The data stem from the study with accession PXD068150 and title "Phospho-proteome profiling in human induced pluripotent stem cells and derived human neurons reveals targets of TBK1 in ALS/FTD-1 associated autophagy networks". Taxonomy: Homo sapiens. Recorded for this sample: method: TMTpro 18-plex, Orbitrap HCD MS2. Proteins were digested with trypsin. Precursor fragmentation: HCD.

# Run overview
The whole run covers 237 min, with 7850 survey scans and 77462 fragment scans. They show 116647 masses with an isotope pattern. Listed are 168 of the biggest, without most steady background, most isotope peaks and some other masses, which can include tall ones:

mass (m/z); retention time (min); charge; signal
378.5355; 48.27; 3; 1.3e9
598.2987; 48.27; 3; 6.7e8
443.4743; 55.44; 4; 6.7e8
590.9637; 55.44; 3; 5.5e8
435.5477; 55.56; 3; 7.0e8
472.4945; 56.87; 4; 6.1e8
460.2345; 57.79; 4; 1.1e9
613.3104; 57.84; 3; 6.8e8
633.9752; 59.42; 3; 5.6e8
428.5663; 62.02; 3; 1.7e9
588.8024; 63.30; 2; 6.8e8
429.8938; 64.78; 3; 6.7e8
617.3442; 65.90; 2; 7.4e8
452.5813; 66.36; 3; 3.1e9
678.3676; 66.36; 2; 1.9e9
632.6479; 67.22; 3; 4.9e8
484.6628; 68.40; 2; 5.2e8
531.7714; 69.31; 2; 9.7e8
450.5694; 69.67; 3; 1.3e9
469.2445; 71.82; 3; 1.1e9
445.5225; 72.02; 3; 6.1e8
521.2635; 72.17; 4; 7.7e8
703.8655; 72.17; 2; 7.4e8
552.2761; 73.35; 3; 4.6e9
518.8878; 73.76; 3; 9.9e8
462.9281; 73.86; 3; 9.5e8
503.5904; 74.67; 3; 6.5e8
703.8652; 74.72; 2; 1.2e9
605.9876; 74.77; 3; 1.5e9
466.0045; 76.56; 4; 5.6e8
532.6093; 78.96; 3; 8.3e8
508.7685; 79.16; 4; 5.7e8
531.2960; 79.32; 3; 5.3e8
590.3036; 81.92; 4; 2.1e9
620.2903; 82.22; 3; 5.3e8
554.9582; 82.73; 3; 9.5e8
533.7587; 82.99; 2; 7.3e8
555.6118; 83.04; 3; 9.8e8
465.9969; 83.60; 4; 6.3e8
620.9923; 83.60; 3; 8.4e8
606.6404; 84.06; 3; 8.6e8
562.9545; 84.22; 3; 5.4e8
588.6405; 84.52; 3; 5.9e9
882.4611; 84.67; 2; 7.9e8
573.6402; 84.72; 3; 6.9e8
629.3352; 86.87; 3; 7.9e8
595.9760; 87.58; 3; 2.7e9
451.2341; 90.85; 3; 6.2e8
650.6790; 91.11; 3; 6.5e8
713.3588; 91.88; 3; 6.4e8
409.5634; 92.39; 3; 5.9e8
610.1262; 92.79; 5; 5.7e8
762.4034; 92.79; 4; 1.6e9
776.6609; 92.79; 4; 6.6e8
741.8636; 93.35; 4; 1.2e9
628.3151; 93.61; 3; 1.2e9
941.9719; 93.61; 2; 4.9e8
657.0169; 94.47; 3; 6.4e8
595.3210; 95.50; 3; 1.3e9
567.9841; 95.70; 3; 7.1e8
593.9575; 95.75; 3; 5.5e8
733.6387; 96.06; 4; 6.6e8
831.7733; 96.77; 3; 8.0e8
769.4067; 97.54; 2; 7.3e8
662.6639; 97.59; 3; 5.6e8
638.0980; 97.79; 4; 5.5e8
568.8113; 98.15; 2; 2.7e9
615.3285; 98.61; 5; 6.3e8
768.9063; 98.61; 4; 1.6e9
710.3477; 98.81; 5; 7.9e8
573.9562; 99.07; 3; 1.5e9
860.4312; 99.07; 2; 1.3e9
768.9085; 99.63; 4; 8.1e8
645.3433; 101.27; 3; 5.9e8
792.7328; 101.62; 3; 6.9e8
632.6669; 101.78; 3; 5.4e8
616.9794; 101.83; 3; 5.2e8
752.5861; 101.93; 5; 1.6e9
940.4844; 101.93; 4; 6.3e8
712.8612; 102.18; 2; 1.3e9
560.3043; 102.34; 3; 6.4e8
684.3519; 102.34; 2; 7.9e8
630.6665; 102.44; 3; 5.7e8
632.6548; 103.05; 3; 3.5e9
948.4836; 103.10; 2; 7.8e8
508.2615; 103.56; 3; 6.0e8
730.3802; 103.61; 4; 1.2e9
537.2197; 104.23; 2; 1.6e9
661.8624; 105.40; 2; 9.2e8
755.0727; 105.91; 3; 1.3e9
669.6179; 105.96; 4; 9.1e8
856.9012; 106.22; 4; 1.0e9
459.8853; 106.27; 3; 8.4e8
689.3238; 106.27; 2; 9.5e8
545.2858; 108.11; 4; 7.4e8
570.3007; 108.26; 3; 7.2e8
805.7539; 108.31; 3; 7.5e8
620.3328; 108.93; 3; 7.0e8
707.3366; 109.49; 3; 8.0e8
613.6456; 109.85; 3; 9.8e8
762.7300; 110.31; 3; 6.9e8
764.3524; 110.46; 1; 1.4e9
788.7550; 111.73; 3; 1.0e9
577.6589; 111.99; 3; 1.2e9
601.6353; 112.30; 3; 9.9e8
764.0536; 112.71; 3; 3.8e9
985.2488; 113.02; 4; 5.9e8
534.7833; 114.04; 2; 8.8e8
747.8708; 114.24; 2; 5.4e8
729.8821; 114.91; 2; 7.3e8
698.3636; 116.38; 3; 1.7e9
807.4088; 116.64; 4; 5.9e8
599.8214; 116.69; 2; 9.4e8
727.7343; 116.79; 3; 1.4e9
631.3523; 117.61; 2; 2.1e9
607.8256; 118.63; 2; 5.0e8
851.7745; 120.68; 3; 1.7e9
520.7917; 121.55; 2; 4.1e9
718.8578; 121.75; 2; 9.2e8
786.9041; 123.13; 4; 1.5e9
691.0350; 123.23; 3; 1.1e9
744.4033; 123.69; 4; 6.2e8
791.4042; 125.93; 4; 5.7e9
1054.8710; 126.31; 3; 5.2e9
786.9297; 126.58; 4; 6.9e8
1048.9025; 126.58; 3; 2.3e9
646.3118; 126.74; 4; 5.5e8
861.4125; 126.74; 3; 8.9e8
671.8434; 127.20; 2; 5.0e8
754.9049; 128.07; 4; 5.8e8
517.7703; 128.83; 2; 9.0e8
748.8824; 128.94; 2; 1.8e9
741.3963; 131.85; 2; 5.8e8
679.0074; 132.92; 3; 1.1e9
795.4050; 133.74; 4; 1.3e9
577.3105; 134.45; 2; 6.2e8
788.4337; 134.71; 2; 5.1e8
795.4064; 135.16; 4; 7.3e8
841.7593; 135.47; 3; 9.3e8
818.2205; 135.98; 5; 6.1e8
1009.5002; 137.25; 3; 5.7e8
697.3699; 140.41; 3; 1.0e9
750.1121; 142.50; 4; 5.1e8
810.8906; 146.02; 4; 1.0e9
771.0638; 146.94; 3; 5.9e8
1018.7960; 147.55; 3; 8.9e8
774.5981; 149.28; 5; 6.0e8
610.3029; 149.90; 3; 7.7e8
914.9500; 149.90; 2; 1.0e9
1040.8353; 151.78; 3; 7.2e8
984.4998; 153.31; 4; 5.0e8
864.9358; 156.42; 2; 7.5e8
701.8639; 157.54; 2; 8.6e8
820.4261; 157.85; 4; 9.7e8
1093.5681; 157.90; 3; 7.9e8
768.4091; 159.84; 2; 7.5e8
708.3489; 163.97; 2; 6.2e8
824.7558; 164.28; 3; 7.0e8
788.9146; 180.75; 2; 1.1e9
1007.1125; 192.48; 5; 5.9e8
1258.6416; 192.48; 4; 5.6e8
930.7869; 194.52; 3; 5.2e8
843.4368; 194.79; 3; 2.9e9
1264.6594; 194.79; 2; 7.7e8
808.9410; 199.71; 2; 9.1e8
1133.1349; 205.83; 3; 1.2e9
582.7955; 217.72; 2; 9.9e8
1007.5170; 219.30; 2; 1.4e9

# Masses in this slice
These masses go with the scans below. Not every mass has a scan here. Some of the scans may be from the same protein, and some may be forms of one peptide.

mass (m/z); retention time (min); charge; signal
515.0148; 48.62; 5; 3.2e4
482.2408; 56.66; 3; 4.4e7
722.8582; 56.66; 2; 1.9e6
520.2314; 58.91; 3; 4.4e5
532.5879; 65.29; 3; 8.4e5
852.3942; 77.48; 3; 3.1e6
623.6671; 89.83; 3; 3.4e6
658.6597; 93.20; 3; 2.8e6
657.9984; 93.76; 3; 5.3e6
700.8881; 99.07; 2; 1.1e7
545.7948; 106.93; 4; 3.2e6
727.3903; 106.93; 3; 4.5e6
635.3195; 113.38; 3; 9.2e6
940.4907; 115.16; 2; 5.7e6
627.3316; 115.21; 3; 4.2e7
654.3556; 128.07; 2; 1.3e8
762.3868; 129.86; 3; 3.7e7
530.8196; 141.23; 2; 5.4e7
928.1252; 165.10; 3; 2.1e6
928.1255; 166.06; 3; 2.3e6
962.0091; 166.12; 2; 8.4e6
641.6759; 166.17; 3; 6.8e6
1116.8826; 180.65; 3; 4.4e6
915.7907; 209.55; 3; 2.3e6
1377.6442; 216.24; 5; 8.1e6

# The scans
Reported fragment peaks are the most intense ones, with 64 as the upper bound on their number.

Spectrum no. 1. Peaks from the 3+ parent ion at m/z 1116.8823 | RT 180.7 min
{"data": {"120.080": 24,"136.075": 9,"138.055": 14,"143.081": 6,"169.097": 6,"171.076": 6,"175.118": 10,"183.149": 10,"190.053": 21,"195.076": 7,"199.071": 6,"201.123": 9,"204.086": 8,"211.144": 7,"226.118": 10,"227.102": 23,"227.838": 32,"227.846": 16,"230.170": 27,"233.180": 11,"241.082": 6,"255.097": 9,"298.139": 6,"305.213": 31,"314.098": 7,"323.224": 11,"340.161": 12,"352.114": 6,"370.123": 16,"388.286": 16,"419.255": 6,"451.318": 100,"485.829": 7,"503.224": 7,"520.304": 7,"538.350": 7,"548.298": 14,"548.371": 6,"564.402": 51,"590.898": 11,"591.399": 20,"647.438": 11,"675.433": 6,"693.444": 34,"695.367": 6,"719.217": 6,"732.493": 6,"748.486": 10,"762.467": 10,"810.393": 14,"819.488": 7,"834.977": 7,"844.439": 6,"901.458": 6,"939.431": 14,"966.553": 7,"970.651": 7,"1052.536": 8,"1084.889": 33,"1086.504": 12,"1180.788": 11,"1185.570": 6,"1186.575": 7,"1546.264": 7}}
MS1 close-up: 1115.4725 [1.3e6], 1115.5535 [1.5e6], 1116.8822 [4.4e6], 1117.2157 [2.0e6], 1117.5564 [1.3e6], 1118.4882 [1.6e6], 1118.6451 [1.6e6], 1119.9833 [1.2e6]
Peptide matches:
  [TMTpro]-GGEFDEFVNDDT[Phospho]DDDLPISK[TMTpro]K[TMTpro]: near certain
From: RNA polymerase-associated protein CTR9 homolog (CTR9, Q6PD62)
Assignments: {"451.318": "y1 +K[TMTpro]", "970.651": "y3 +SK[TMTpro]", "485.829": "y3²⁺", "1180.788": "y5 +PI", "590.898": "y5²⁺", "647.438": "y6²⁺ +L", "762.467": "y8²⁺ +DD", "419.255": "b2 +[TMTpro]-GG", "548.298": "b3 +E", "695.367": "b4 +F", "810.393": "b5 +D", "939.431": "b6 +E", "1086.504": "b7 +F", "1185.570": "b8 +V", "520.304": "a3", "120.080": "imm F", "305.213": "whole tag", "1186.575": "b8 13C"}

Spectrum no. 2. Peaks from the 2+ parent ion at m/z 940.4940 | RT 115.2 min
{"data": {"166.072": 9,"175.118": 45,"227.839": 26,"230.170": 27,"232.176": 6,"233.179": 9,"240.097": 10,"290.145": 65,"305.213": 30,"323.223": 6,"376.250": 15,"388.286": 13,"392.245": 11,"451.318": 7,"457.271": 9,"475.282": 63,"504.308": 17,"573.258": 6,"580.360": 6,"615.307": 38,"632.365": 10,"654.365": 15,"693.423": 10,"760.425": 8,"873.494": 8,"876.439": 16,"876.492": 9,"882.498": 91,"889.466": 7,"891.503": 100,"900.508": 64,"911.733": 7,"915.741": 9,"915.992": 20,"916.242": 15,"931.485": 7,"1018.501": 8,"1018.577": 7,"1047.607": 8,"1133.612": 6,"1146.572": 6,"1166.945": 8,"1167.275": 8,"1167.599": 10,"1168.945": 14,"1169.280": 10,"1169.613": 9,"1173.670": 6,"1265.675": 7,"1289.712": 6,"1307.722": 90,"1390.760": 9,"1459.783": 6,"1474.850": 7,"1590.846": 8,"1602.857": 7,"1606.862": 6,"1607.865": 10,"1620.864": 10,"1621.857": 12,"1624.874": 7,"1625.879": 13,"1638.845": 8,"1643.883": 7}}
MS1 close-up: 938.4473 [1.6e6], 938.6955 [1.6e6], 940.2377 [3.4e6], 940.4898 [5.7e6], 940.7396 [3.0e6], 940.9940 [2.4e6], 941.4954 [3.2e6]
Peptide matches:
  [TMTpro]-ST[Phospho]PYK[TMTpro]PIDDR: near certain
From: ATPase family gene 2 protein homolog A (AFG2A, Q8NB90)
Assignments: {"175.118": "y1 +R", "290.145": "y2 +D", "615.307": "y5 +PID", "1047.607": "y6 +K[TMTpro]", "1307.722": "y8 +PY", "654.365": "y8²⁺", "392.245": "b1 +[TMTpro]-S", "573.258": "b2 +T[Phospho]", "1265.675": "b5 +PYK[TMTpro]", "1590.846": "b8 +PID", "1289.712": "y8-H2O", "1390.760": "y9-H3PO4", "475.282": "b2-H3PO4", "891.503": "precursor-H3PO4²⁺", "931.485": "precursor-H2O²⁺", "693.423": "int(PYK[TMTpro])", "305.213": "whole tag"}

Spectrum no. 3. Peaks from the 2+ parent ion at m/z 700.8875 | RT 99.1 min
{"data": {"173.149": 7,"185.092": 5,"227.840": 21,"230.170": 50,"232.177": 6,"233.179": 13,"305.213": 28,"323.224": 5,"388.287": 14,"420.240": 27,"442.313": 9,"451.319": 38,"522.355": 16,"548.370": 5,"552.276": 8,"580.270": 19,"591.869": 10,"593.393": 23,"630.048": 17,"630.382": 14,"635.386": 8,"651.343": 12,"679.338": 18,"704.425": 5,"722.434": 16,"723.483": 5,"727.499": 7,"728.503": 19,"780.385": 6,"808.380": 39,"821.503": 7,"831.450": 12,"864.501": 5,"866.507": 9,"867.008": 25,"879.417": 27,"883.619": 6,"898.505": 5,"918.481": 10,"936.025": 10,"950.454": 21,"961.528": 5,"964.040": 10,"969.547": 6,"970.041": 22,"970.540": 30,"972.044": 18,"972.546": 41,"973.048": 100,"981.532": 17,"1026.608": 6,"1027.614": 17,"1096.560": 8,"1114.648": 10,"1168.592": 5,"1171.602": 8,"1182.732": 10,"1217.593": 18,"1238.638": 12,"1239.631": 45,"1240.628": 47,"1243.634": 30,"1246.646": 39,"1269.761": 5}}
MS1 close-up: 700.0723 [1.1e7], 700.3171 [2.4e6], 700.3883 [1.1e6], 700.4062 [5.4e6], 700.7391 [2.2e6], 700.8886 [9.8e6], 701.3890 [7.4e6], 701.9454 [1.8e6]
Peptide matches:
  [TMTpro]-DC[Carbamidomethyl]VEAAK[TMTpro]: near certain
From: Vigilin (HDLBP, Q00341)
Assignments: {"451.319": "y1 +K[TMTpro]", "522.355": "y2 +A", "593.393": "y3 +A", "722.434": "y4 +E", "821.503": "y5 +V", "981.532": "y6 +C[Carbamidomethyl]", "420.240": "b1 +[TMTpro]-D", "580.270": "b2 +C[Carbamidomethyl]", "679.338": "b3 +V", "808.380": "b4 +E", "879.417": "b5 +A", "950.454": "b6 +A", "704.425": "y4-H2O", "552.276": "a2", "651.343": "a3", "780.385": "a4", "305.213": "whole tag"}

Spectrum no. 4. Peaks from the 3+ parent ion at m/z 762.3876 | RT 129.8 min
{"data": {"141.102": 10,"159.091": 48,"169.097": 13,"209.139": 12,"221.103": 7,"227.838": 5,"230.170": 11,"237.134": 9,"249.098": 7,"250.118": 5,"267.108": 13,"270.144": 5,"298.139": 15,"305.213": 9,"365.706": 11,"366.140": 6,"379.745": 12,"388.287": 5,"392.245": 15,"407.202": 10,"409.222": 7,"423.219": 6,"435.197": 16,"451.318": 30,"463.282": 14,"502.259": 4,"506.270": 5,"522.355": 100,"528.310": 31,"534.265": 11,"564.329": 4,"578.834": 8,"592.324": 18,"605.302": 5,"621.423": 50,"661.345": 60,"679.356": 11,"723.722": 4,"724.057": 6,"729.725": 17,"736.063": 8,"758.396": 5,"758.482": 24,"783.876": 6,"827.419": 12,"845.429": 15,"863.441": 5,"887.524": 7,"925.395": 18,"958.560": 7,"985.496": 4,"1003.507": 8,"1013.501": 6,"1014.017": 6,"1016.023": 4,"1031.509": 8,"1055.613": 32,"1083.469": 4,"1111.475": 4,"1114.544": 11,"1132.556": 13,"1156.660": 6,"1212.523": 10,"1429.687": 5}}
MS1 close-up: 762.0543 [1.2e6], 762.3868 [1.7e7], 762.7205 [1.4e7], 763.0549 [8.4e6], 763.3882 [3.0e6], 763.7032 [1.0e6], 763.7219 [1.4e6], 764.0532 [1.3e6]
Peptide matches:
  [TMTpro]-SAES[Phospho]PSWTPAEHVAK[TMTpro]: likely
  [TMTpro]-SAESPS[Phospho]WTPAEHVAK[TMTpro]: long shot
From: Origin recognition complex subunit 1 (ORC1, Q13415)
Assignments (first sequence): {"451.318": "y1 +K[TMTpro]", "522.355": "y2 +A", "621.423": "y3 +V", "758.482": "y4 +H", "379.745": "y4²⁺", "887.524": "y5 +E", "958.560": "y6 +A", "1055.613": "y7 +P", "528.310": "y7²⁺", "1156.660": "y8 +T", "578.834": "y8²⁺", "392.245": "b1 +[TMTpro]-S", "463.282": "b2 +A", "592.324": "b3 +E", "661.345": "b4-H3PO4", "758.396": "b5-H3PO4", "845.429": "b6-H3PO4", "925.395": "b6-H2O", "1031.509": "b7-H3PO4", "1111.475": "b7-H2O", "1132.556": "b8-H3PO4", "1212.523": "b8-H2O", "1429.687": "b11-H3PO4", "783.876": "b12-H3PO4²⁺", "564.329": "a3", "729.725": "precursor-H3PO4³⁺", "141.102": "int(PA-CO)", "169.097": "int(PA)", "209.139": "int(HV-CO)", "237.134": "int(HV)", "249.098": "int(EH-H2O)", "267.108": "int(EH)", "270.144": "int(TPA)", "298.139": "int(PAE)", "435.197": "int(PAEH)", "534.265": "int(PAEHV)", "605.302": "int(PAEHVA)", "159.091": "imm W", "305.213": "whole tag"}

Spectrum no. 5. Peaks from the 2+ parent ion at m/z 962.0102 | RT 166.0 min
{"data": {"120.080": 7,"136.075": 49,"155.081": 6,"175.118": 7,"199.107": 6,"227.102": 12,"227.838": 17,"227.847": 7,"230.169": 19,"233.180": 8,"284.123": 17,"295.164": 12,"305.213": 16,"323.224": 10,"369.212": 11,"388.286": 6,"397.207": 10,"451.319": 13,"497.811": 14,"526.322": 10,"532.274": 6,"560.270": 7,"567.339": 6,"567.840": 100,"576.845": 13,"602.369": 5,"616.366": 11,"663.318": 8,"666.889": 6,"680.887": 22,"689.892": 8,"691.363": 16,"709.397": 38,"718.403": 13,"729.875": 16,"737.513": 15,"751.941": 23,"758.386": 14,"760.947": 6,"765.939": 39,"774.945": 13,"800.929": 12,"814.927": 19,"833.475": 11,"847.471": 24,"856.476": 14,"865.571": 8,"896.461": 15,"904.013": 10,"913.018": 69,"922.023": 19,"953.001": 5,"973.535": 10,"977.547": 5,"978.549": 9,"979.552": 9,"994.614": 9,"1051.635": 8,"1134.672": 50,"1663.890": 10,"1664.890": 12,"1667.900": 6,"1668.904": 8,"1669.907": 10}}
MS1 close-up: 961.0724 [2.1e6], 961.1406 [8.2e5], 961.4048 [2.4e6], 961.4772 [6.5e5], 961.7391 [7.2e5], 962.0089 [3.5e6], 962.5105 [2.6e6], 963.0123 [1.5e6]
Peptide matches:
  [TMTpro]-K[TMTpro]QEGT[Phospho]PEGLYL: near certain
From: 26S proteasome regulatory subunit 4 (PSMC1, P62191)
Assignments: {"295.164": "y2 +YL", "691.363": "y6", "737.513": "b1 +[TMTpro]-K[TMTpro]", "865.571": "b2 +Q", "994.614": "b3 +E", "1051.635": "b4 +G", "729.875": "b7²⁺ +T[Phospho]PE", "758.386": "b8²⁺ +G", "814.927": "b9²⁺ +L", "896.461": "b10²⁺ +Y", "1134.672": "b5-H3PO4", "567.840": "b5-H3PO4²⁺", "616.366": "b6-H3PO4²⁺", "680.887": "b7-H3PO4²⁺", "709.397": "b8-H3PO4²⁺", "765.939": "b9-H3PO4²⁺", "847.471": "b10-H3PO4²⁺", "913.018": "precursor-H3PO4²⁺", "953.001": "precursor-H2O²⁺", "199.107": "int(PE-CO)", "227.102": "int(PE)", "284.123": "int(PEG)", "397.207": "int(PEGL)", "560.270": "int(PEGLY)", "136.075": "imm Y", "305.213": "whole tag"}

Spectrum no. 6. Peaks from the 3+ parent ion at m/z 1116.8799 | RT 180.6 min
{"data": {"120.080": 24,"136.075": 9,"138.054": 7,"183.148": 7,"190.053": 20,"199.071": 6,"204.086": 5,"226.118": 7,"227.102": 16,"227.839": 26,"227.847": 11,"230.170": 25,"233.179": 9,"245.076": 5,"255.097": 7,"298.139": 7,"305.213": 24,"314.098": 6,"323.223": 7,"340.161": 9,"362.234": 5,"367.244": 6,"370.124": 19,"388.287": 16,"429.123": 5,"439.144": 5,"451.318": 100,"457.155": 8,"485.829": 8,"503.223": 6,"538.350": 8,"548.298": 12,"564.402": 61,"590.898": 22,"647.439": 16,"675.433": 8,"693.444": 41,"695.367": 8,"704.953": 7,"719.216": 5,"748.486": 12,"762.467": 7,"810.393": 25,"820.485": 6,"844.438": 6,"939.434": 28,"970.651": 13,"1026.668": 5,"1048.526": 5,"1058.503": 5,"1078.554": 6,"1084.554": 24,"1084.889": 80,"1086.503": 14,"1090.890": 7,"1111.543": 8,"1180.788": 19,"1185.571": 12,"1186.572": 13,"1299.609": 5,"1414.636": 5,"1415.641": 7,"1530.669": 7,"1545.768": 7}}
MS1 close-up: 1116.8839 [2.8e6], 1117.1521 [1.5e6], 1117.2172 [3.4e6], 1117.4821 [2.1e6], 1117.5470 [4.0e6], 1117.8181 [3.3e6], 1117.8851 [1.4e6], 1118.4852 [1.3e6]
The same precursor as scan 1 and at about the same time. Shared peaks include that scan's b8, y1, y3, y3²⁺, y5, y5²⁺, y6²⁺ and y8²⁺.
Peptide matches:
  [TMTpro]-GGEFDEFVNDDT[Phospho]DDDLPISK[TMTpro]K[TMTpro]: near certain
From: RNA polymerase-associated protein CTR9 homolog (CTR9, Q6PD62)
Assignments: {"451.318": "y1 +K[TMTpro]", "970.651": "y3 +SK[TMTpro]", "485.829": "y3²⁺", "1180.788": "y5 +PI", "590.898": "y5²⁺", "647.439": "y6²⁺ +L", "704.953": "y7²⁺ +D", "762.467": "y8²⁺ +D", "362.234": "b1 +[TMTpro]-G", "548.298": "b3 +GE", "695.367": "b4 +F", "810.393": "b5 +D", "939.434": "b6 +E", "1086.503": "b7 +F", "1185.571": "b8 +V", "1299.609": "b9 +N", "1414.636": "b10 +D", "1058.503": "a7", "120.080": "imm F", "305.213": "whole tag", "1186.572": "b8 13C", "1415.641": "b10 13C"}

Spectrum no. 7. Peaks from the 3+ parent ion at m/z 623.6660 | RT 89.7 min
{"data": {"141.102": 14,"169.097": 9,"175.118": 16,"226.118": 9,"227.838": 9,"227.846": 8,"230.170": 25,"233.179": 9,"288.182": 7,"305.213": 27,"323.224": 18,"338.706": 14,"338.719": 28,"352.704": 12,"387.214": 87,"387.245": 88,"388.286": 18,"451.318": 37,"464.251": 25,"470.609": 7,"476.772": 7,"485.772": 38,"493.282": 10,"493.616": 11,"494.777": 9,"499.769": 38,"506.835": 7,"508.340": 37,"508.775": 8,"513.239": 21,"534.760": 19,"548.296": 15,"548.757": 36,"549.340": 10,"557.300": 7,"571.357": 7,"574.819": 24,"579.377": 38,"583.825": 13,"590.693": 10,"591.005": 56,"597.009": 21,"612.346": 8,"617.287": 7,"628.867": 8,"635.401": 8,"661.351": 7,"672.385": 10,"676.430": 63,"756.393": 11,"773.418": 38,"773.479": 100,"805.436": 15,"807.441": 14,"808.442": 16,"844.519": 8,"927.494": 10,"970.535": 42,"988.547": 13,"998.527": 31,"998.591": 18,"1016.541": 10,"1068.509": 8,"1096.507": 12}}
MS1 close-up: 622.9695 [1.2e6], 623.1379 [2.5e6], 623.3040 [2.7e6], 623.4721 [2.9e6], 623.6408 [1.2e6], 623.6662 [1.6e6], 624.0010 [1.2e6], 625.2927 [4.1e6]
Peptide matches:
  [TMTpro]-RNES[Phospho]PGAPPAGK[TMTpro]: near certain
From: Regulator of G-protein signaling 3 (RGS3, P49796)
Assignments: {"451.318": "y1 +K[TMTpro]", "508.340": "y2 +G", "579.377": "y3 +A", "676.430": "y4 +P", "338.719": "y4²⁺", "773.479": "y5 +P", "387.245": "y5²⁺", "844.519": "y6 +A", "998.591": "y8 +PG", "288.182": "b2²⁺ +[TMTpro]-RN", "352.704": "b3²⁺ +E", "513.239": "b6²⁺ +S[Phospho]PG", "1096.507": "b7 +A", "548.757": "b7²⁺", "773.418": "b4-H3PO4", "387.214": "b4-H3PO4²⁺", "927.494": "b6-H3PO4", "464.251": "b6-H3PO4²⁺", "998.527": "b7-H3PO4", "499.769": "b7-H3PO4²⁺", "548.296": "b8-H3PO4²⁺", "1068.509": "a7", "591.005": "precursor-H3PO4³⁺", "141.102": "int(AP-CO)", "169.097": "int(AP)", "226.118": "int(PGA)", "305.213": "whole tag"}

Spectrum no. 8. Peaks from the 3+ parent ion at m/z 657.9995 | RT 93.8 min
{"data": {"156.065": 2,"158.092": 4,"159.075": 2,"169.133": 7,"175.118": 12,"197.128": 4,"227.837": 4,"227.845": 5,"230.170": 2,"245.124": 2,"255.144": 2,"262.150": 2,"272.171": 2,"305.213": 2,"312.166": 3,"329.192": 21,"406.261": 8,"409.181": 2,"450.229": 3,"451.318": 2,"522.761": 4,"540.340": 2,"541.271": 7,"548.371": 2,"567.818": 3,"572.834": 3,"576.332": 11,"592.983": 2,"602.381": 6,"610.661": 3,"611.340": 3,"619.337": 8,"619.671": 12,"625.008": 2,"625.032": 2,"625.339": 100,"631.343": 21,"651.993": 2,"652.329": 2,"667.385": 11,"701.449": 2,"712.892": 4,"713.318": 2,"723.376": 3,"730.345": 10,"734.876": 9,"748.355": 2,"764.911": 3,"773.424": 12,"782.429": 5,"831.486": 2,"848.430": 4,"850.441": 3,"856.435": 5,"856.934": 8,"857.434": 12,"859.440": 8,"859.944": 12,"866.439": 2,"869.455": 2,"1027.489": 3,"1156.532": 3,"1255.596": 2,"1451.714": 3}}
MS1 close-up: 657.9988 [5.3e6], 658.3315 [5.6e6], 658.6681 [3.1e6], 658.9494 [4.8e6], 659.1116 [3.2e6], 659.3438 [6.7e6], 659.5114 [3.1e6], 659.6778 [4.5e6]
Peptide matches:
  [TMTpro]-TPVVESARPNS[Phospho]TSSR: likely
  [TMTpro]-TPVVES[Phospho]ARPNSTSSR: long shot
From: Autism susceptibility gene 2 protein (AUTS2, Q8WXX7)
Assignments (first sequence): {"175.118": "y1 +R", "262.150": "y2 +S", "450.229": "y4 +TS", "406.261": "b1 +[TMTpro]-T", "602.381": "b3 +PV", "701.449": "b4 +V", "572.834": "b8²⁺", "158.092": "y1-NH3", "245.124": "y2-NH3", "730.345": "y7-H3PO4", "522.761": "y10-H3PO4²⁺", "734.876": "y14-H3PO4²⁺", "712.892": "b11-H3PO4²⁺", "850.441": "b14-H3PO4²⁺", "625.339": "precursor-H3PO4³⁺", "651.993": "precursor-H2O³⁺", "159.075": "int(SA)", "169.133": "int(PV-CO)", "197.128": "int(PV)", "305.213": "whole tag", "652.329": "precursor-H2O³⁺ 13C"}

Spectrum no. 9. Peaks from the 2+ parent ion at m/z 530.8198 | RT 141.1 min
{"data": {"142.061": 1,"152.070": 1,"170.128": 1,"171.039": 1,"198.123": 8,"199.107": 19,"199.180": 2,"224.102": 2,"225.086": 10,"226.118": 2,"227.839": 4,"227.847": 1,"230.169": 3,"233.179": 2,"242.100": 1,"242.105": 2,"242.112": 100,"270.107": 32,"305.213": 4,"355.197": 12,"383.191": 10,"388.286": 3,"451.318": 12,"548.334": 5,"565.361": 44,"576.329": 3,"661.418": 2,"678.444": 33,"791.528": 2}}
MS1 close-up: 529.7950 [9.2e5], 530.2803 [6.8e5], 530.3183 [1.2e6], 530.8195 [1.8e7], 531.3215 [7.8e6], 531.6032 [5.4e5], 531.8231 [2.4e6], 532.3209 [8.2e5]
Peptide matches: no peptide assigned

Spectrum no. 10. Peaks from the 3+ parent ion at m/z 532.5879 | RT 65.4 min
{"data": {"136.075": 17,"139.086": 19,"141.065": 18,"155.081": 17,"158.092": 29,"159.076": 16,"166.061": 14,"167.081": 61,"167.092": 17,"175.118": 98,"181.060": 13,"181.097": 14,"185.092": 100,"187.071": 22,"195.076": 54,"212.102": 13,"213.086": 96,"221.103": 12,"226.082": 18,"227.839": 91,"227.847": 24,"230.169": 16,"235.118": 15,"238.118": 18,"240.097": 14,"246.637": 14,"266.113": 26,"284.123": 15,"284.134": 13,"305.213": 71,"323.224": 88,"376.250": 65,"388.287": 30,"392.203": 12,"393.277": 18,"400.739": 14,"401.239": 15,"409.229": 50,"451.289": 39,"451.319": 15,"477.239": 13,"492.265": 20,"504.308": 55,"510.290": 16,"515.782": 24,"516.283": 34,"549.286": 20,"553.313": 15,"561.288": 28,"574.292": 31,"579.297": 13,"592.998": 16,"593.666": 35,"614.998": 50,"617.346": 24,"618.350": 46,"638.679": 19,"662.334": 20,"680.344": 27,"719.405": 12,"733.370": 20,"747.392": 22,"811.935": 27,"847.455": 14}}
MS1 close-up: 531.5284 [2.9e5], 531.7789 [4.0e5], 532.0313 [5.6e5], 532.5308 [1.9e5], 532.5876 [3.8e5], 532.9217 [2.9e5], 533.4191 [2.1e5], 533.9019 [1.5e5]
Peptide matches:
  [TMTpro]-AQNEATST[Phospho]PHR: very likely
From: Origin recognition complex subunit 1 (ORC1, Q13415)
Assignments: {"175.118": "y1 +R", "409.229": "y3 +PH", "376.250": "b1 +[TMTpro]-A", "504.308": "b2 +Q", "618.350": "b3 +N", "747.392": "b4 +E", "158.092": "y1-NH3", "392.203": "y3-NH3", "492.265": "y4-H3PO4", "246.637": "y4-H3PO4²⁺", "579.297": "y5-H3PO4", "680.344": "y6-H3PO4", "662.334": "b10-H3PO4²⁺", "305.213": "whole tag"}

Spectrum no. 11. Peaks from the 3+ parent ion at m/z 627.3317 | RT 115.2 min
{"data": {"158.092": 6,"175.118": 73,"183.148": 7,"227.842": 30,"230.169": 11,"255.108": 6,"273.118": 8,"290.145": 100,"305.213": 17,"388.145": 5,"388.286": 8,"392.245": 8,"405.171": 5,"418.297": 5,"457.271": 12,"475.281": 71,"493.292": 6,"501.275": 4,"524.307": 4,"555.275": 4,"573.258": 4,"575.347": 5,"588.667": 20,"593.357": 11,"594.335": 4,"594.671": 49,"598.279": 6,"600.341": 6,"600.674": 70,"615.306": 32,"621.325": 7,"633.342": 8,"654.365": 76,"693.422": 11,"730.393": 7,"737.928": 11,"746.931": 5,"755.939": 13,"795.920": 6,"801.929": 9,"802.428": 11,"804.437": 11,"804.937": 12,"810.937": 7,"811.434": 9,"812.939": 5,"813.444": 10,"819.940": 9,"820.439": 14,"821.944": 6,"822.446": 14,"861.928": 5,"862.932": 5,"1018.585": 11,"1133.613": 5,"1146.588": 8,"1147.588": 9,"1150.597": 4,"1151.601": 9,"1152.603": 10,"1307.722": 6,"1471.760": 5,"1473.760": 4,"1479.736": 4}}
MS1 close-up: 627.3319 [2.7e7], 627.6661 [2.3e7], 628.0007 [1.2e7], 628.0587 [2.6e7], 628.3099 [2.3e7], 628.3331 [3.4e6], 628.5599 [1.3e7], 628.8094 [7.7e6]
The same neutral mass as scan 2, in a different charge state and at about the same time. Recurring here: that scan's b1, b2, y1, y2, y5, y8 and y8²⁺.
Peptide matches:
  [TMTpro]-ST[Phospho]PYK[TMTpro]PIDDR: near certain
From: ATPase family gene 2 protein homolog A (AFG2A, Q8NB90)
Assignments: {"175.118": "y1 +R", "290.145": "y2 +D", "405.171": "y3 +D", "615.306": "y5 +PI", "524.307": "y6²⁺ +K[TMTpro]", "1307.722": "y8 +PY", "654.365": "y8²⁺", "392.245": "b1 +[TMTpro]-S", "573.258": "b2 +T[Phospho]", "633.342": "b5²⁺ +PYK[TMTpro]", "795.920": "b8²⁺ +PID", "158.092": "y1-NH3", "273.118": "y2-NH3", "388.145": "y3-NH3", "598.279": "y5-NH3", "475.281": "b2-H3PO4", "746.931": "b8-H3PO4²⁺", "594.671": "precursor-H3PO4³⁺", "621.325": "precursor-H2O³⁺", "693.422": "int(PYK[TMTpro])", "1018.585": "int(PYK[TMTpro]PID)", "305.213": "whole tag"}

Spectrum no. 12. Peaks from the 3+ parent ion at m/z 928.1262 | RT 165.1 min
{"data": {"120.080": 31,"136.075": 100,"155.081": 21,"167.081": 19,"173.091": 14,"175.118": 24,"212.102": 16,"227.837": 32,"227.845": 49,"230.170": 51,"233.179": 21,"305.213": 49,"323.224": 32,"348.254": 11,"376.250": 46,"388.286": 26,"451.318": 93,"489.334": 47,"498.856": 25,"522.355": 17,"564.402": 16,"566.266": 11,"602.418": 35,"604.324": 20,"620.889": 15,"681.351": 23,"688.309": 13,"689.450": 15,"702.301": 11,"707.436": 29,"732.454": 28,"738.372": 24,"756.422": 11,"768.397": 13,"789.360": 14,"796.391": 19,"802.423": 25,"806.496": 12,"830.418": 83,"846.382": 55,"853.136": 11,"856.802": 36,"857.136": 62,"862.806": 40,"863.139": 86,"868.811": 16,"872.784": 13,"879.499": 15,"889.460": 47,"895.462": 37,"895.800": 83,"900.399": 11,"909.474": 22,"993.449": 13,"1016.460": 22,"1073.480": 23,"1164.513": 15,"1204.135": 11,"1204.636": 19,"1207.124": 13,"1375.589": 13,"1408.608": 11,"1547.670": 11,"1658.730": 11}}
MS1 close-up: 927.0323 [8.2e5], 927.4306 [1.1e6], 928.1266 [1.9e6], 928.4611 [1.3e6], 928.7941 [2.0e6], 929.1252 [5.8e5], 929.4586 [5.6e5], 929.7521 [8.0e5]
Peptide matches:
  [TMTpro]-AIISS[Phospho]SDDS[Phospho]SDEDK[TMTpro]LK[TMTpro]: long shot
  [TMTpro]-AIISS[Phospho]SDDSS[Phospho]DEDK[TMTpro]LK[TMTpro]: long shot
  [TMTpro]-AIISSS[Phospho]DDS[Phospho]SDEDK[TMTpro]LK[TMTpro]: long shot
  [TMTpro]-AIISS[Phospho]S[Phospho]DDSSDEDK[TMTpro]LK[TMTpro]: long shot
From: RNA polymerase-associated protein CTR9 homolog (CTR9, Q6PD62)
Assignments (first sequence): {"451.318": "y1 +K[TMTpro]", "564.402": "y2 +L", "498.856": "y3²⁺ +K[TMTpro]", "620.889": "y5²⁺ +ED", "376.250": "b1 +[TMTpro]-A", "489.334": "b2 +I", "602.418": "b3 +I", "689.450": "b4 +S", "756.422": "y8-H3PO4²⁺", "348.254": "a1", "895.462": "precursor-H3PO4³⁺", "305.213": "whole tag", "895.800": "precursor-H3PO4³⁺ 13C"}

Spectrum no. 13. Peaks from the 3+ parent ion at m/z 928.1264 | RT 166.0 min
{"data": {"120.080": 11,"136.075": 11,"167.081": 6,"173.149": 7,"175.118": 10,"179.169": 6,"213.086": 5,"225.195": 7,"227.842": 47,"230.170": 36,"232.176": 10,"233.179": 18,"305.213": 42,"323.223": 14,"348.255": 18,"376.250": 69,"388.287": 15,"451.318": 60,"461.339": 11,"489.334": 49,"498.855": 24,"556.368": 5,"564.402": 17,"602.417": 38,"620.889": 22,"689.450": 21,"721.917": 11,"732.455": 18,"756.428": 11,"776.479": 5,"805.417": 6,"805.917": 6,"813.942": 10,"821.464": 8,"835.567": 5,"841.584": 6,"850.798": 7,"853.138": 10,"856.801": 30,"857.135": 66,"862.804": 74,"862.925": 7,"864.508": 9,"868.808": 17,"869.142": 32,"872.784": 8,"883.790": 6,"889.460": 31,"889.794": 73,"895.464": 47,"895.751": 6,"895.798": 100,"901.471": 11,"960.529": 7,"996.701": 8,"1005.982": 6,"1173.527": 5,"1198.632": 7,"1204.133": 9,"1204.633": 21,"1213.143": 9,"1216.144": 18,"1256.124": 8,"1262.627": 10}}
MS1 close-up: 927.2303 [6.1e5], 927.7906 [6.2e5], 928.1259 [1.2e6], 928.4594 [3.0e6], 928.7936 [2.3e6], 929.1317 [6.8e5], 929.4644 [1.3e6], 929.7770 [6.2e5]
Peptide matches:
  [TMTpro]-AIISSS[Phospho]DDS[Phospho]SDEDK[TMTpro]LK[TMTpro]: likely
  [TMTpro]-AIISS[Phospho]SDDS[Phospho]SDEDK[TMTpro]LK[TMTpro]: long shot
  [TMTpro]-AIISSS[Phospho]DDSS[Phospho]DEDK[TMTpro]LK[TMTpro]: long shot
From: RNA polymerase-associated protein CTR9 homolog (CTR9, Q6PD62)
Assignments (first sequence): {"451.318": "y1 +K[TMTpro]", "564.402": "y2 +L", "996.701": "y3 +K[TMTpro]", "498.855": "y3²⁺", "556.368": "y4²⁺ +D", "620.889": "y5²⁺ +E", "721.917": "y7²⁺ +SD", "805.417": "y8²⁺ +S[Phospho]", "862.925": "y9²⁺ +D", "376.250": "b1 +[TMTpro]-A", "489.334": "b2 +I", "602.417": "b3 +I", "689.450": "b4 +S", "776.479": "b5 +S", "1173.527": "b8 +S[Phospho]DD", "756.428": "y8-H3PO4²⁺", "813.942": "y9-H3PO4²⁺", "960.529": "b7-H3PO4", "348.255": "a1", "461.339": "a2", "895.464": "precursor-H3PO4³⁺", "305.213": "whole tag", "805.917": "y8²⁺ 13C", "895.798": "precursor-H3PO4³⁺ 13C"}

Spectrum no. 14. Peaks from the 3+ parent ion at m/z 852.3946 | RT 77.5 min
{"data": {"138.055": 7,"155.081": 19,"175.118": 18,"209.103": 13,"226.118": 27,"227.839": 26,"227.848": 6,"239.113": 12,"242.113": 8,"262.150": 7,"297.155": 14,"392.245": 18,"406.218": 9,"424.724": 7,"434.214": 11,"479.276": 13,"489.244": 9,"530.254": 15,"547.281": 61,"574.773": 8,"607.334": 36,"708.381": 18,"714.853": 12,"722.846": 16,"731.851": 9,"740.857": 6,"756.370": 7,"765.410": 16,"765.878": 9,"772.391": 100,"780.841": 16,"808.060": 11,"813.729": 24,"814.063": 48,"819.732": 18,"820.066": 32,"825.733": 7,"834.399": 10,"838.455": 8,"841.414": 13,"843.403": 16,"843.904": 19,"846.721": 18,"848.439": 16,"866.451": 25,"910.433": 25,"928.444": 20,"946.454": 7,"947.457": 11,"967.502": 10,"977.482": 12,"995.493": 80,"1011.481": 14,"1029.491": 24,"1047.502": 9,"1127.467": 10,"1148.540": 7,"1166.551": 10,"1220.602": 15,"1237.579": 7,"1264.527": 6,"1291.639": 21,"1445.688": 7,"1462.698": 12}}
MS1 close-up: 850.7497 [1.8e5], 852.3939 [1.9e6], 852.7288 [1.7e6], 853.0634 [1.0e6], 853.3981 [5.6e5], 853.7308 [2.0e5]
Peptide matches:
  [TMTpro]-SSQTGTEPGAAHTSS[Phospho]PQPSTSR: very likely
From: Activating molecule in BECN1-regulated autophagy protein 1 (AMBRA1, Q9C0C7)
Assignments: {"175.118": "y1 +R", "262.150": "y2 +S", "547.281": "y5 +PST", "772.391": "y7 +PQ", "1127.467": "y10 +TSS[Phospho]", "1264.527": "y11 +H", "780.841": "y15²⁺", "392.245": "b1 +[TMTpro]-S", "479.276": "b2 +S", "607.334": "b3 +Q", "708.381": "b4 +T", "765.410": "b5 +G", "866.451": "b6 +T", "995.493": "b7 +E", "1220.602": "b10 +PGA", "1291.639": "b11 +A", "714.853": "b12²⁺ +H", "530.254": "y5-NH3", "841.414": "y8-H3PO4", "928.444": "y9-H3PO4", "1029.491": "y10-H3PO4", "1166.551": "y11-H3PO4", "1237.579": "y12-H3PO4", "1462.698": "y15-H3PO4", "731.851": "y15-H3PO4²⁺", "848.439": "b6-H2O", "977.482": "b7-H2O", "756.370": "b13-H2O²⁺", "843.403": "b15-H3PO4²⁺", "838.455": "a6", "967.502": "a7", "819.732": "precursor-H3PO4³⁺", "846.721": "precursor-NH3³⁺", "155.081": "int(PG)", "209.103": "int(AH)", "226.118": "int(PQ)", "239.113": "int(HT)", "297.155": "int(PGAA)", "434.214": "int(PGAAH)", "820.066": "precursor-H3PO4³⁺ 13C", "843.904": "b15-H3PO4²⁺ 13C"}

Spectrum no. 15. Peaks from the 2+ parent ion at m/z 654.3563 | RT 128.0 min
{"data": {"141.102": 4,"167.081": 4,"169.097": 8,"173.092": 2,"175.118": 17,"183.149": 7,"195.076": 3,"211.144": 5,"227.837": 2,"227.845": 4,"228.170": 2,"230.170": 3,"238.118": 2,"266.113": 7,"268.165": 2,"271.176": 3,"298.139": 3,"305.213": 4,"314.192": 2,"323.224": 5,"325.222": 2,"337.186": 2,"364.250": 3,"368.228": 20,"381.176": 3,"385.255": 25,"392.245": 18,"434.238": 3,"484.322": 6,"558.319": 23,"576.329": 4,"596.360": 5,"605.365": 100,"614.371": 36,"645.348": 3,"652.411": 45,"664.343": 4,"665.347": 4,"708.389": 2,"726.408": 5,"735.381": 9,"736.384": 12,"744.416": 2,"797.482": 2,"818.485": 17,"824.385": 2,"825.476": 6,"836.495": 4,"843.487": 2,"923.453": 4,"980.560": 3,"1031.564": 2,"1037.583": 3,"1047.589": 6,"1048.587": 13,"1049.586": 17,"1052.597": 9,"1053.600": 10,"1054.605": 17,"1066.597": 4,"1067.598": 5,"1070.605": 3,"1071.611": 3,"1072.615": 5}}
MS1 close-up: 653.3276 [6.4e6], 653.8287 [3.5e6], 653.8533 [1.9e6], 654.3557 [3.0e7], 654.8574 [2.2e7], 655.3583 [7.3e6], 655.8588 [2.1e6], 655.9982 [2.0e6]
Peptide matches:
  [TMTpro]-SPS[Phospho]PAVPLR: near certain
From: Nuclear factor related to kappa-B-binding protein (NFRKB, Q6P4R8)
Assignments: {"175.118": "y1 +R", "385.255": "y3 +PL", "484.322": "y4 +V", "652.411": "y6 +PA", "392.245": "b1 +[TMTpro]-S", "824.385": "b5", "923.453": "b6 +V", "271.176": "y2-NH3", "368.228": "y3-NH3", "818.485": "y8-H3PO4", "558.319": "b3-H3PO4", "726.408": "b5-H3PO4", "825.476": "b6-H3PO4", "364.250": "a1", "605.365": "precursor-H3PO4²⁺", "645.348": "precursor-H2O²⁺", "141.102": "int(PA-CO)", "169.097": "int(PA)", "183.149": "int(PL-CO)", "211.144": "int(PL)", "268.165": "int(PAV)", "305.213": "whole tag"}

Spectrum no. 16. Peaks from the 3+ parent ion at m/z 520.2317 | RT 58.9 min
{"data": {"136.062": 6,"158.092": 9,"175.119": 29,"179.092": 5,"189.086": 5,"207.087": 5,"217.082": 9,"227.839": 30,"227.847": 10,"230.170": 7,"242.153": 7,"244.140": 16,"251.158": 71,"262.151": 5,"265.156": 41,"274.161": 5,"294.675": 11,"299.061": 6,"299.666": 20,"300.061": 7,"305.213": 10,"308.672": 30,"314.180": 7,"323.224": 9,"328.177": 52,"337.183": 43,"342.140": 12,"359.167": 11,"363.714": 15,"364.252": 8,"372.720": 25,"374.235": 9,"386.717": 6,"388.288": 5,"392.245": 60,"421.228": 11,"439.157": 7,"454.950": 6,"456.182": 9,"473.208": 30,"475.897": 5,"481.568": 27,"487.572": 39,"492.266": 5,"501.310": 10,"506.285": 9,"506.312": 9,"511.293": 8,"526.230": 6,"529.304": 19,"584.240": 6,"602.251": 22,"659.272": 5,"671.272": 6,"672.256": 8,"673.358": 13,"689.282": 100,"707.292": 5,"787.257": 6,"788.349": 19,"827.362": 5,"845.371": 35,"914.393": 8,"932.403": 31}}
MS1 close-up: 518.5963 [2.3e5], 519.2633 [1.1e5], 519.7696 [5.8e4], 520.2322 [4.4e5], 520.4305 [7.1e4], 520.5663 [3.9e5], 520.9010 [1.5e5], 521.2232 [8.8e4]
Peptide matches:
  [TMTpro]-SHSGVSENDS[Phospho]R: near certain
From: RNA polymerase-associated protein CTR9 homolog (CTR9, Q6PD62)
Assignments: {"175.119": "y1 +R", "787.257": "y6", "392.245": "b1 +[TMTpro]-S", "529.304": "b2 +H", "265.156": "b2²⁺", "308.672": "b3²⁺ +S", "673.358": "b4 +G", "337.183": "b4²⁺", "386.717": "b5²⁺ +V", "158.092": "y1-NH3", "244.140": "y2-H3PO4", "359.167": "y3-H3PO4", "473.208": "y4-H3PO4", "602.251": "y5-H3PO4", "689.282": "y6-H3PO4", "788.349": "y7-H3PO4", "845.371": "y8-H3PO4", "932.403": "y9-H3PO4", "511.293": "b2-H2O", "299.666": "b3-H2O²⁺", "328.177": "b4-H2O²⁺", "421.228": "b6-H2O²⁺", "364.252": "a1", "501.310": "a2", "487.572": "precursor-H3PO4³⁺", "189.086": "int(SE-CO)", "217.082": "int(SE)", "305.213": "whole tag"}

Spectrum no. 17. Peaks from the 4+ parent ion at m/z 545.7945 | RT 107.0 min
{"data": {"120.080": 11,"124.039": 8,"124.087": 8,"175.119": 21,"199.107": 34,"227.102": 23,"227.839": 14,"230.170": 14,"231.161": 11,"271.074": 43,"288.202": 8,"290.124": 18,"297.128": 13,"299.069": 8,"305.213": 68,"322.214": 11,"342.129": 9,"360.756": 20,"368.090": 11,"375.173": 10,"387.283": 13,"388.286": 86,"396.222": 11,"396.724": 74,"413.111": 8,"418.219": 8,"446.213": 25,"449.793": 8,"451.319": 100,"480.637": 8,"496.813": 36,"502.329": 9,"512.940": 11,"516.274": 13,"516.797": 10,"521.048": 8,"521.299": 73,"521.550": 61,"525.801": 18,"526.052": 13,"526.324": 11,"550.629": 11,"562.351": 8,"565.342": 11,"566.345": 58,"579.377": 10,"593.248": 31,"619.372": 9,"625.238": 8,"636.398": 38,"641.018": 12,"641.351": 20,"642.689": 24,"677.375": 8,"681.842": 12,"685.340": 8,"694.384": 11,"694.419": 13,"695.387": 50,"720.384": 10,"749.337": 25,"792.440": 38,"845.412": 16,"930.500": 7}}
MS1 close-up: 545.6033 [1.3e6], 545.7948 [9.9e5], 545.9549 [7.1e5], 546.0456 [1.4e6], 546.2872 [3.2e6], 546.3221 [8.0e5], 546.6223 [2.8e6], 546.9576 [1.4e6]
Peptide matches:
  [TMTpro]-RLS[Phospho]SGEDTTELRK[TMTpro]: very likely
From: RNA-binding protein 27 (RBM27, Q9P2N5)
Assignments: {"451.319": "y1 +K[TMTpro]", "360.756": "y3²⁺ +LR", "526.324": "y6²⁺ +TTE", "720.384": "y10²⁺", "231.161": "b1²⁺ +[TMTpro]-R", "322.214": "b3-H3PO4²⁺", "516.274": "b7-H3PO4²⁺", "681.842": "b10-H3PO4²⁺", "521.299": "precursor-H3PO4⁴⁺", "305.213": "whole tag", "521.550": "precursor-H3PO4⁴⁺ 13C"}

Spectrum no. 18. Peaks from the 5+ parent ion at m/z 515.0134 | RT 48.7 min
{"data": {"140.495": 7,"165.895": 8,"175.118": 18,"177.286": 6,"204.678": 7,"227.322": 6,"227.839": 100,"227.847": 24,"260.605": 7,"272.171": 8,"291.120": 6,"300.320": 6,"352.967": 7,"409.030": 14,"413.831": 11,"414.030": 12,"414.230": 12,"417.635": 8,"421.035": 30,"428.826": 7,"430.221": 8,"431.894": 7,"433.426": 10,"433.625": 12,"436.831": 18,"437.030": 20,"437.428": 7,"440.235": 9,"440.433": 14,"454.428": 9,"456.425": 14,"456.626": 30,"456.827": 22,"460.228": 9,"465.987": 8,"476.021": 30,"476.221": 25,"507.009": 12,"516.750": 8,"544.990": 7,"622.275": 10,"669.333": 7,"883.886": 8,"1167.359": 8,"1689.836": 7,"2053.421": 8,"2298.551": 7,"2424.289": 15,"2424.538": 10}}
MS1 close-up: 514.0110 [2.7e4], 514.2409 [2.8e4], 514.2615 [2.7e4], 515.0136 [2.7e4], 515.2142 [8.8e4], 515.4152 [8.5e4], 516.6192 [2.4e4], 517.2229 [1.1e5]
Peptide matches: no reliable match

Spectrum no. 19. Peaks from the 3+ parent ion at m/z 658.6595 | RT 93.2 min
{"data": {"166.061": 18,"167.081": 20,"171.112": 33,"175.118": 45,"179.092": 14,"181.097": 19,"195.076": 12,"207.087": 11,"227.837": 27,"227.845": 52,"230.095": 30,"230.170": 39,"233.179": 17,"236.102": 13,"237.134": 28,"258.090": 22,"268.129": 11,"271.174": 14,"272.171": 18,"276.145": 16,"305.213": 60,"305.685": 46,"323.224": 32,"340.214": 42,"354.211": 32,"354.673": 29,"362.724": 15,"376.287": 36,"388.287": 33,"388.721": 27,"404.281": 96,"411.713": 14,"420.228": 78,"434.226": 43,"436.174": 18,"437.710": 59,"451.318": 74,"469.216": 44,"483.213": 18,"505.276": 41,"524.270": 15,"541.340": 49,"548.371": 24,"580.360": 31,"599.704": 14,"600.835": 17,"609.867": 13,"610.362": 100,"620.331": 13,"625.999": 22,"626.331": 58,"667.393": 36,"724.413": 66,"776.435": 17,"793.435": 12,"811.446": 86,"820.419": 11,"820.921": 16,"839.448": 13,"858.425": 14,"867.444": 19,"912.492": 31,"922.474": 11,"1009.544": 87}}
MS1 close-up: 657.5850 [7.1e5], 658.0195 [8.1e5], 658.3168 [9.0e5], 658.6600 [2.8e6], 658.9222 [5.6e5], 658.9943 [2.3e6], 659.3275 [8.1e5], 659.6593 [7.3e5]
Peptide matches:
  [TMTpro]-VHS[Phospho]PC[Carbamidomethyl]PTSGSEK[TMTpro]: near certain
From: RNA-binding region-containing protein 3 (RNPC3, Q96LT9)
Assignments: {"451.318": "y1 +K[TMTpro]", "580.360": "y2 +E", "667.393": "y3 +S", "724.413": "y4 +G", "811.446": "y5 +S", "912.492": "y6 +T", "1009.544": "y7 +P", "505.276": "y7²⁺", "404.281": "b1 +[TMTpro]-V", "541.340": "b2 +H", "271.174": "b2²⁺", "354.673": "b3²⁺ +S[Phospho]", "483.213": "b5²⁺ +PC[Carbamidomethyl]", "793.435": "y5-H2O", "610.362": "b3-H3PO4", "305.685": "b3-H3PO4²⁺", "354.211": "b4-H3PO4²⁺", "867.444": "b5-H3PO4", "434.226": "b5-H3PO4²⁺", "376.287": "a1", "625.999": "precursor-H3PO4³⁺", "230.095": "int(PC[Carbamidomethyl]-CO)", "258.090": "int(PC[Carbamidomethyl])", "305.213": "whole tag"}

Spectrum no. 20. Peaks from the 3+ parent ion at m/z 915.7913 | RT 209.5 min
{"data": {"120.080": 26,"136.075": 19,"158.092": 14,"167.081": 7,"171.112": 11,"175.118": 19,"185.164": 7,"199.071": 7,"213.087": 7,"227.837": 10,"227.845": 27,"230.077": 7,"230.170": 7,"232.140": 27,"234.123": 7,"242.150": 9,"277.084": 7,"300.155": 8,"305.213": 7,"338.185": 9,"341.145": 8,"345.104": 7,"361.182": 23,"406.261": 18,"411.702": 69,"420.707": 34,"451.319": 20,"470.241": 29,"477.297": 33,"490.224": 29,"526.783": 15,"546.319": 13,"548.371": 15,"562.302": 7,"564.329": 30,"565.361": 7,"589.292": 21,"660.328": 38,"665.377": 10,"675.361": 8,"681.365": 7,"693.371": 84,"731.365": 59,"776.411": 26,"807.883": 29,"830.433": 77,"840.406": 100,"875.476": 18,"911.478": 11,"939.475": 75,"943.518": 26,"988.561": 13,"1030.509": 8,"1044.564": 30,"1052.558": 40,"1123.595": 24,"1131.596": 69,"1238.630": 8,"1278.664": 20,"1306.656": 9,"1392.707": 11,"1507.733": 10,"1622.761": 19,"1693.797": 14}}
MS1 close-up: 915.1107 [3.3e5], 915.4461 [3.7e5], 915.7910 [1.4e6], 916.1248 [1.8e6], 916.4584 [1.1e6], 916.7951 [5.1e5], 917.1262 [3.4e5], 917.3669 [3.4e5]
Peptide matches:
  [TMTpro]-TASEM[Oxidation]VLADDNFSTIVAAVEEGR: near certain
From: Sarcoplasmic/endoplasmic reticulum calcium ATPase 1 (ATP2A1, O14983) (or a close relative)
Assignments: {"175.118": "y1 +R", "232.140": "y2 +G", "361.182": "y3 +E", "490.224": "y4 +E", "589.292": "y5 +V", "660.328": "y6 +A", "731.365": "y7 +A", "830.433": "y8 +V", "943.518": "y9 +I", "1044.564": "y10 +T", "1131.596": "y11 +S", "1278.664": "y12 +F", "1392.707": "y13 +N", "1507.733": "y14 +D", "1622.761": "y15 +D", "1693.797": "y16 +A", "406.261": "b1 +[TMTpro]-T", "477.297": "b2 +A", "564.329": "b3 +S", "693.371": "b4 +E", "840.406": "b5 +M[Oxidation]", "939.475": "b6 +V", "1052.558": "b7 +L", "1123.595": "b8 +A", "1238.630": "b9 +D", "158.092": "y1-NH3", "546.319": "b3-H2O", "675.361": "b4-H2O", "776.411": "b5-CH4SO", "875.476": "b6-CH4SO", "988.561": "b7-CH4SO", "665.377": "a4", "911.478": "a6", "171.112": "int(VA)", "230.077": "int(DN)", "242.150": "int(VAA)", "277.084": "int(EM[Oxidation])", "300.155": "int(LAD)", "345.104": "int(DDN)", "120.080": "imm F", "305.213": "whole tag"}

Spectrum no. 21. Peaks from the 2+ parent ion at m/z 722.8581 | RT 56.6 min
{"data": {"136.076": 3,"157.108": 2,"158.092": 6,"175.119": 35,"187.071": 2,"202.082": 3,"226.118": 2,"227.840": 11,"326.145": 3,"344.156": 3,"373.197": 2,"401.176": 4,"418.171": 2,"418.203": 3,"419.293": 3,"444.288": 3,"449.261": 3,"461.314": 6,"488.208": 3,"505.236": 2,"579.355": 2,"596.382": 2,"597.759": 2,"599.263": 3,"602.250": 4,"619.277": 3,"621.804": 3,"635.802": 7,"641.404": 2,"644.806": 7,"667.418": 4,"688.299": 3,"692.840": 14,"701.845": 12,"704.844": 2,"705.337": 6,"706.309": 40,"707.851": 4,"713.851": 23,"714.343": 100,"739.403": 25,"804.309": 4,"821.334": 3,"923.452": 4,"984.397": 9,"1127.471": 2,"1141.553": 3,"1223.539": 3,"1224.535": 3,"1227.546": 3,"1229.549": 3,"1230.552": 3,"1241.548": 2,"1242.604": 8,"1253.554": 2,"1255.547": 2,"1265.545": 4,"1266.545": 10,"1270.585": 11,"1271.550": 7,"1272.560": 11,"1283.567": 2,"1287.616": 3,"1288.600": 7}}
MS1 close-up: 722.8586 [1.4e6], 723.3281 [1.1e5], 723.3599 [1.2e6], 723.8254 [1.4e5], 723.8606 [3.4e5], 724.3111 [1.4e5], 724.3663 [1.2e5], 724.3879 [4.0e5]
Peptide matches:
  [TMTpro]-RYDSNSGGER: near certain
From: 26S proteasome regulatory subunit 4 (PSMC1, P62191)
Assignments: {"175.119": "y1 +R", "418.203": "y4 +GGE", "505.236": "y5 +S", "619.277": "y6 +N", "706.309": "y7 +S", "821.334": "y8 +D", "984.397": "y9 +Y", "461.314": "b1 +[TMTpro]-R", "739.403": "b3 +YD", "1141.553": "b8", "1270.585": "b9 +E", "635.802": "b9²⁺", "157.108": "y1-H2O", "158.092": "y1-NH3", "344.156": "y3-NH3", "401.176": "y4-NH3", "488.208": "y5-NH3", "602.250": "y6-NH3", "688.299": "y7-H2O", "804.309": "y8-NH3", "923.452": "b5-NH3", "596.382": "a2", "1242.604": "a9", "713.851": "precursor-H2O²⁺", "714.343": "precursor-NH3²⁺", "187.071": "int(GE)", "202.082": "int(SN)", "136.076": "imm Y"}

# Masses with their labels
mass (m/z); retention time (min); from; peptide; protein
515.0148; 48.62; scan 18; unknown; -
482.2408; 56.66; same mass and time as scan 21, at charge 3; [TMTpro]-RYDSNSGGER; PSMC1
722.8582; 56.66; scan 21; [TMTpro]-RYDSNSGGER; PSMC1
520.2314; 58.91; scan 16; [TMTpro]-SHSGVSENDS[Phospho]R; CTR9
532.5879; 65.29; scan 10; [TMTpro]-AQNEATST[Phospho]PHR; ORC1
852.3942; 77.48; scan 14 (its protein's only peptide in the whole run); [TMTpro]-SSQTGTEPGAAHTSS[Phospho]PQPSTSR; AMBRA1 (rests on one peptide)
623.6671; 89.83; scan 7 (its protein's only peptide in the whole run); [TMTpro]-RNES[Phospho]PGAPPAGK[TMTpro]; RGS3 (rests on one peptide)
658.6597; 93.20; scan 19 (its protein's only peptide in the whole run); [TMTpro]-VHS[Phospho]PC[Carbamidomethyl]PTSGSEK[TMTpro]; RNPC3 (rests on one peptide)
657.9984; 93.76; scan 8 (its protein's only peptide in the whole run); [TMTpro]-TPVVESARPNS[Phospho]TSSR (site uncertain); AUTS2 (rests on one peptide)
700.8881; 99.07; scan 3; [TMTpro]-DC[Carbamidomethyl]VEAAK[TMTpro]; HDLBP
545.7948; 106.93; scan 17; [TMTpro]-RLS[Phospho]SGEDTTELRK[TMTpro]; RBM27
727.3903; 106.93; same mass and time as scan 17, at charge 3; [TMTpro]-RLS[Phospho]SGEDTTELRK[TMTpro]; RBM27
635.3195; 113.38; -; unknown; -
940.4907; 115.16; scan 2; [TMTpro]-ST[Phospho]PYK[TMTpro]PIDDR; AFG2A
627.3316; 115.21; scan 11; [TMTpro]-ST[Phospho]PYK[TMTpro]PIDDR; AFG2A
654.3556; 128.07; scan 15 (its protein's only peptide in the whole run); [TMTpro]-SPS[Phospho]PAVPLR; NFRKB (rests on one peptide)
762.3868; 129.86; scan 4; [TMTpro]-SAES[Phospho]PSWTPAEHVAK[TMTpro] (site uncertain); ORC1
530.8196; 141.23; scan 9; unknown; -
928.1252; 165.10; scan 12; [TMTpro]-AIISS[Phospho]SDDS[Phospho]SDEDK[TMTpro]LK[TMTpro] (site uncertain); CTR9
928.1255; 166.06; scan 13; [TMTpro]-AIISSS[Phospho]DDS[Phospho]SDEDK[TMTpro]LK[TMTpro] (site uncertain); CTR9
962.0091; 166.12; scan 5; [TMTpro]-K[TMTpro]QEGT[Phospho]PEGLYL; PSMC1
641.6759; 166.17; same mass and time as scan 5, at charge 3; [TMTpro]-K[TMTpro]QEGT[Phospho]PEGLYL; PSMC1
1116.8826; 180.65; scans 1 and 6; [TMTpro]-GGEFDEFVNDDT[Phospho]DDDLPISK[TMTpro]K[TMTpro]; CTR9
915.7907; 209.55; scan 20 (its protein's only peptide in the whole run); [TMTpro]-TASEM[Oxidation]VLADDNFSTIVAAVEEGR; ATP2A1 (or a close relative) (rests on one peptide)
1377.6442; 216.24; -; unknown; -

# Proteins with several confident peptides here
- Scans 1, 6, 12, 13 and 16: 3 peptides of RNA polymerase-associated protein CTR9 homolog (CTR9, Q6PD62). These scans cover residues 914-934, 1012-1027 and 1112-1122 of its 1173 residues.
- Scans 4 and 10: 2 peptides of Origin recognition complex subunit 1 (ORC1, Q13415). These scans cover residues 196-210 and 368-378 of its 861 residues.
- Scans 5 and 21: 2 peptides of 26S proteasome regulatory subunit 4 (PSMC1, P62191). These scans cover residues 294-303 and 430-440 of its 440 residues.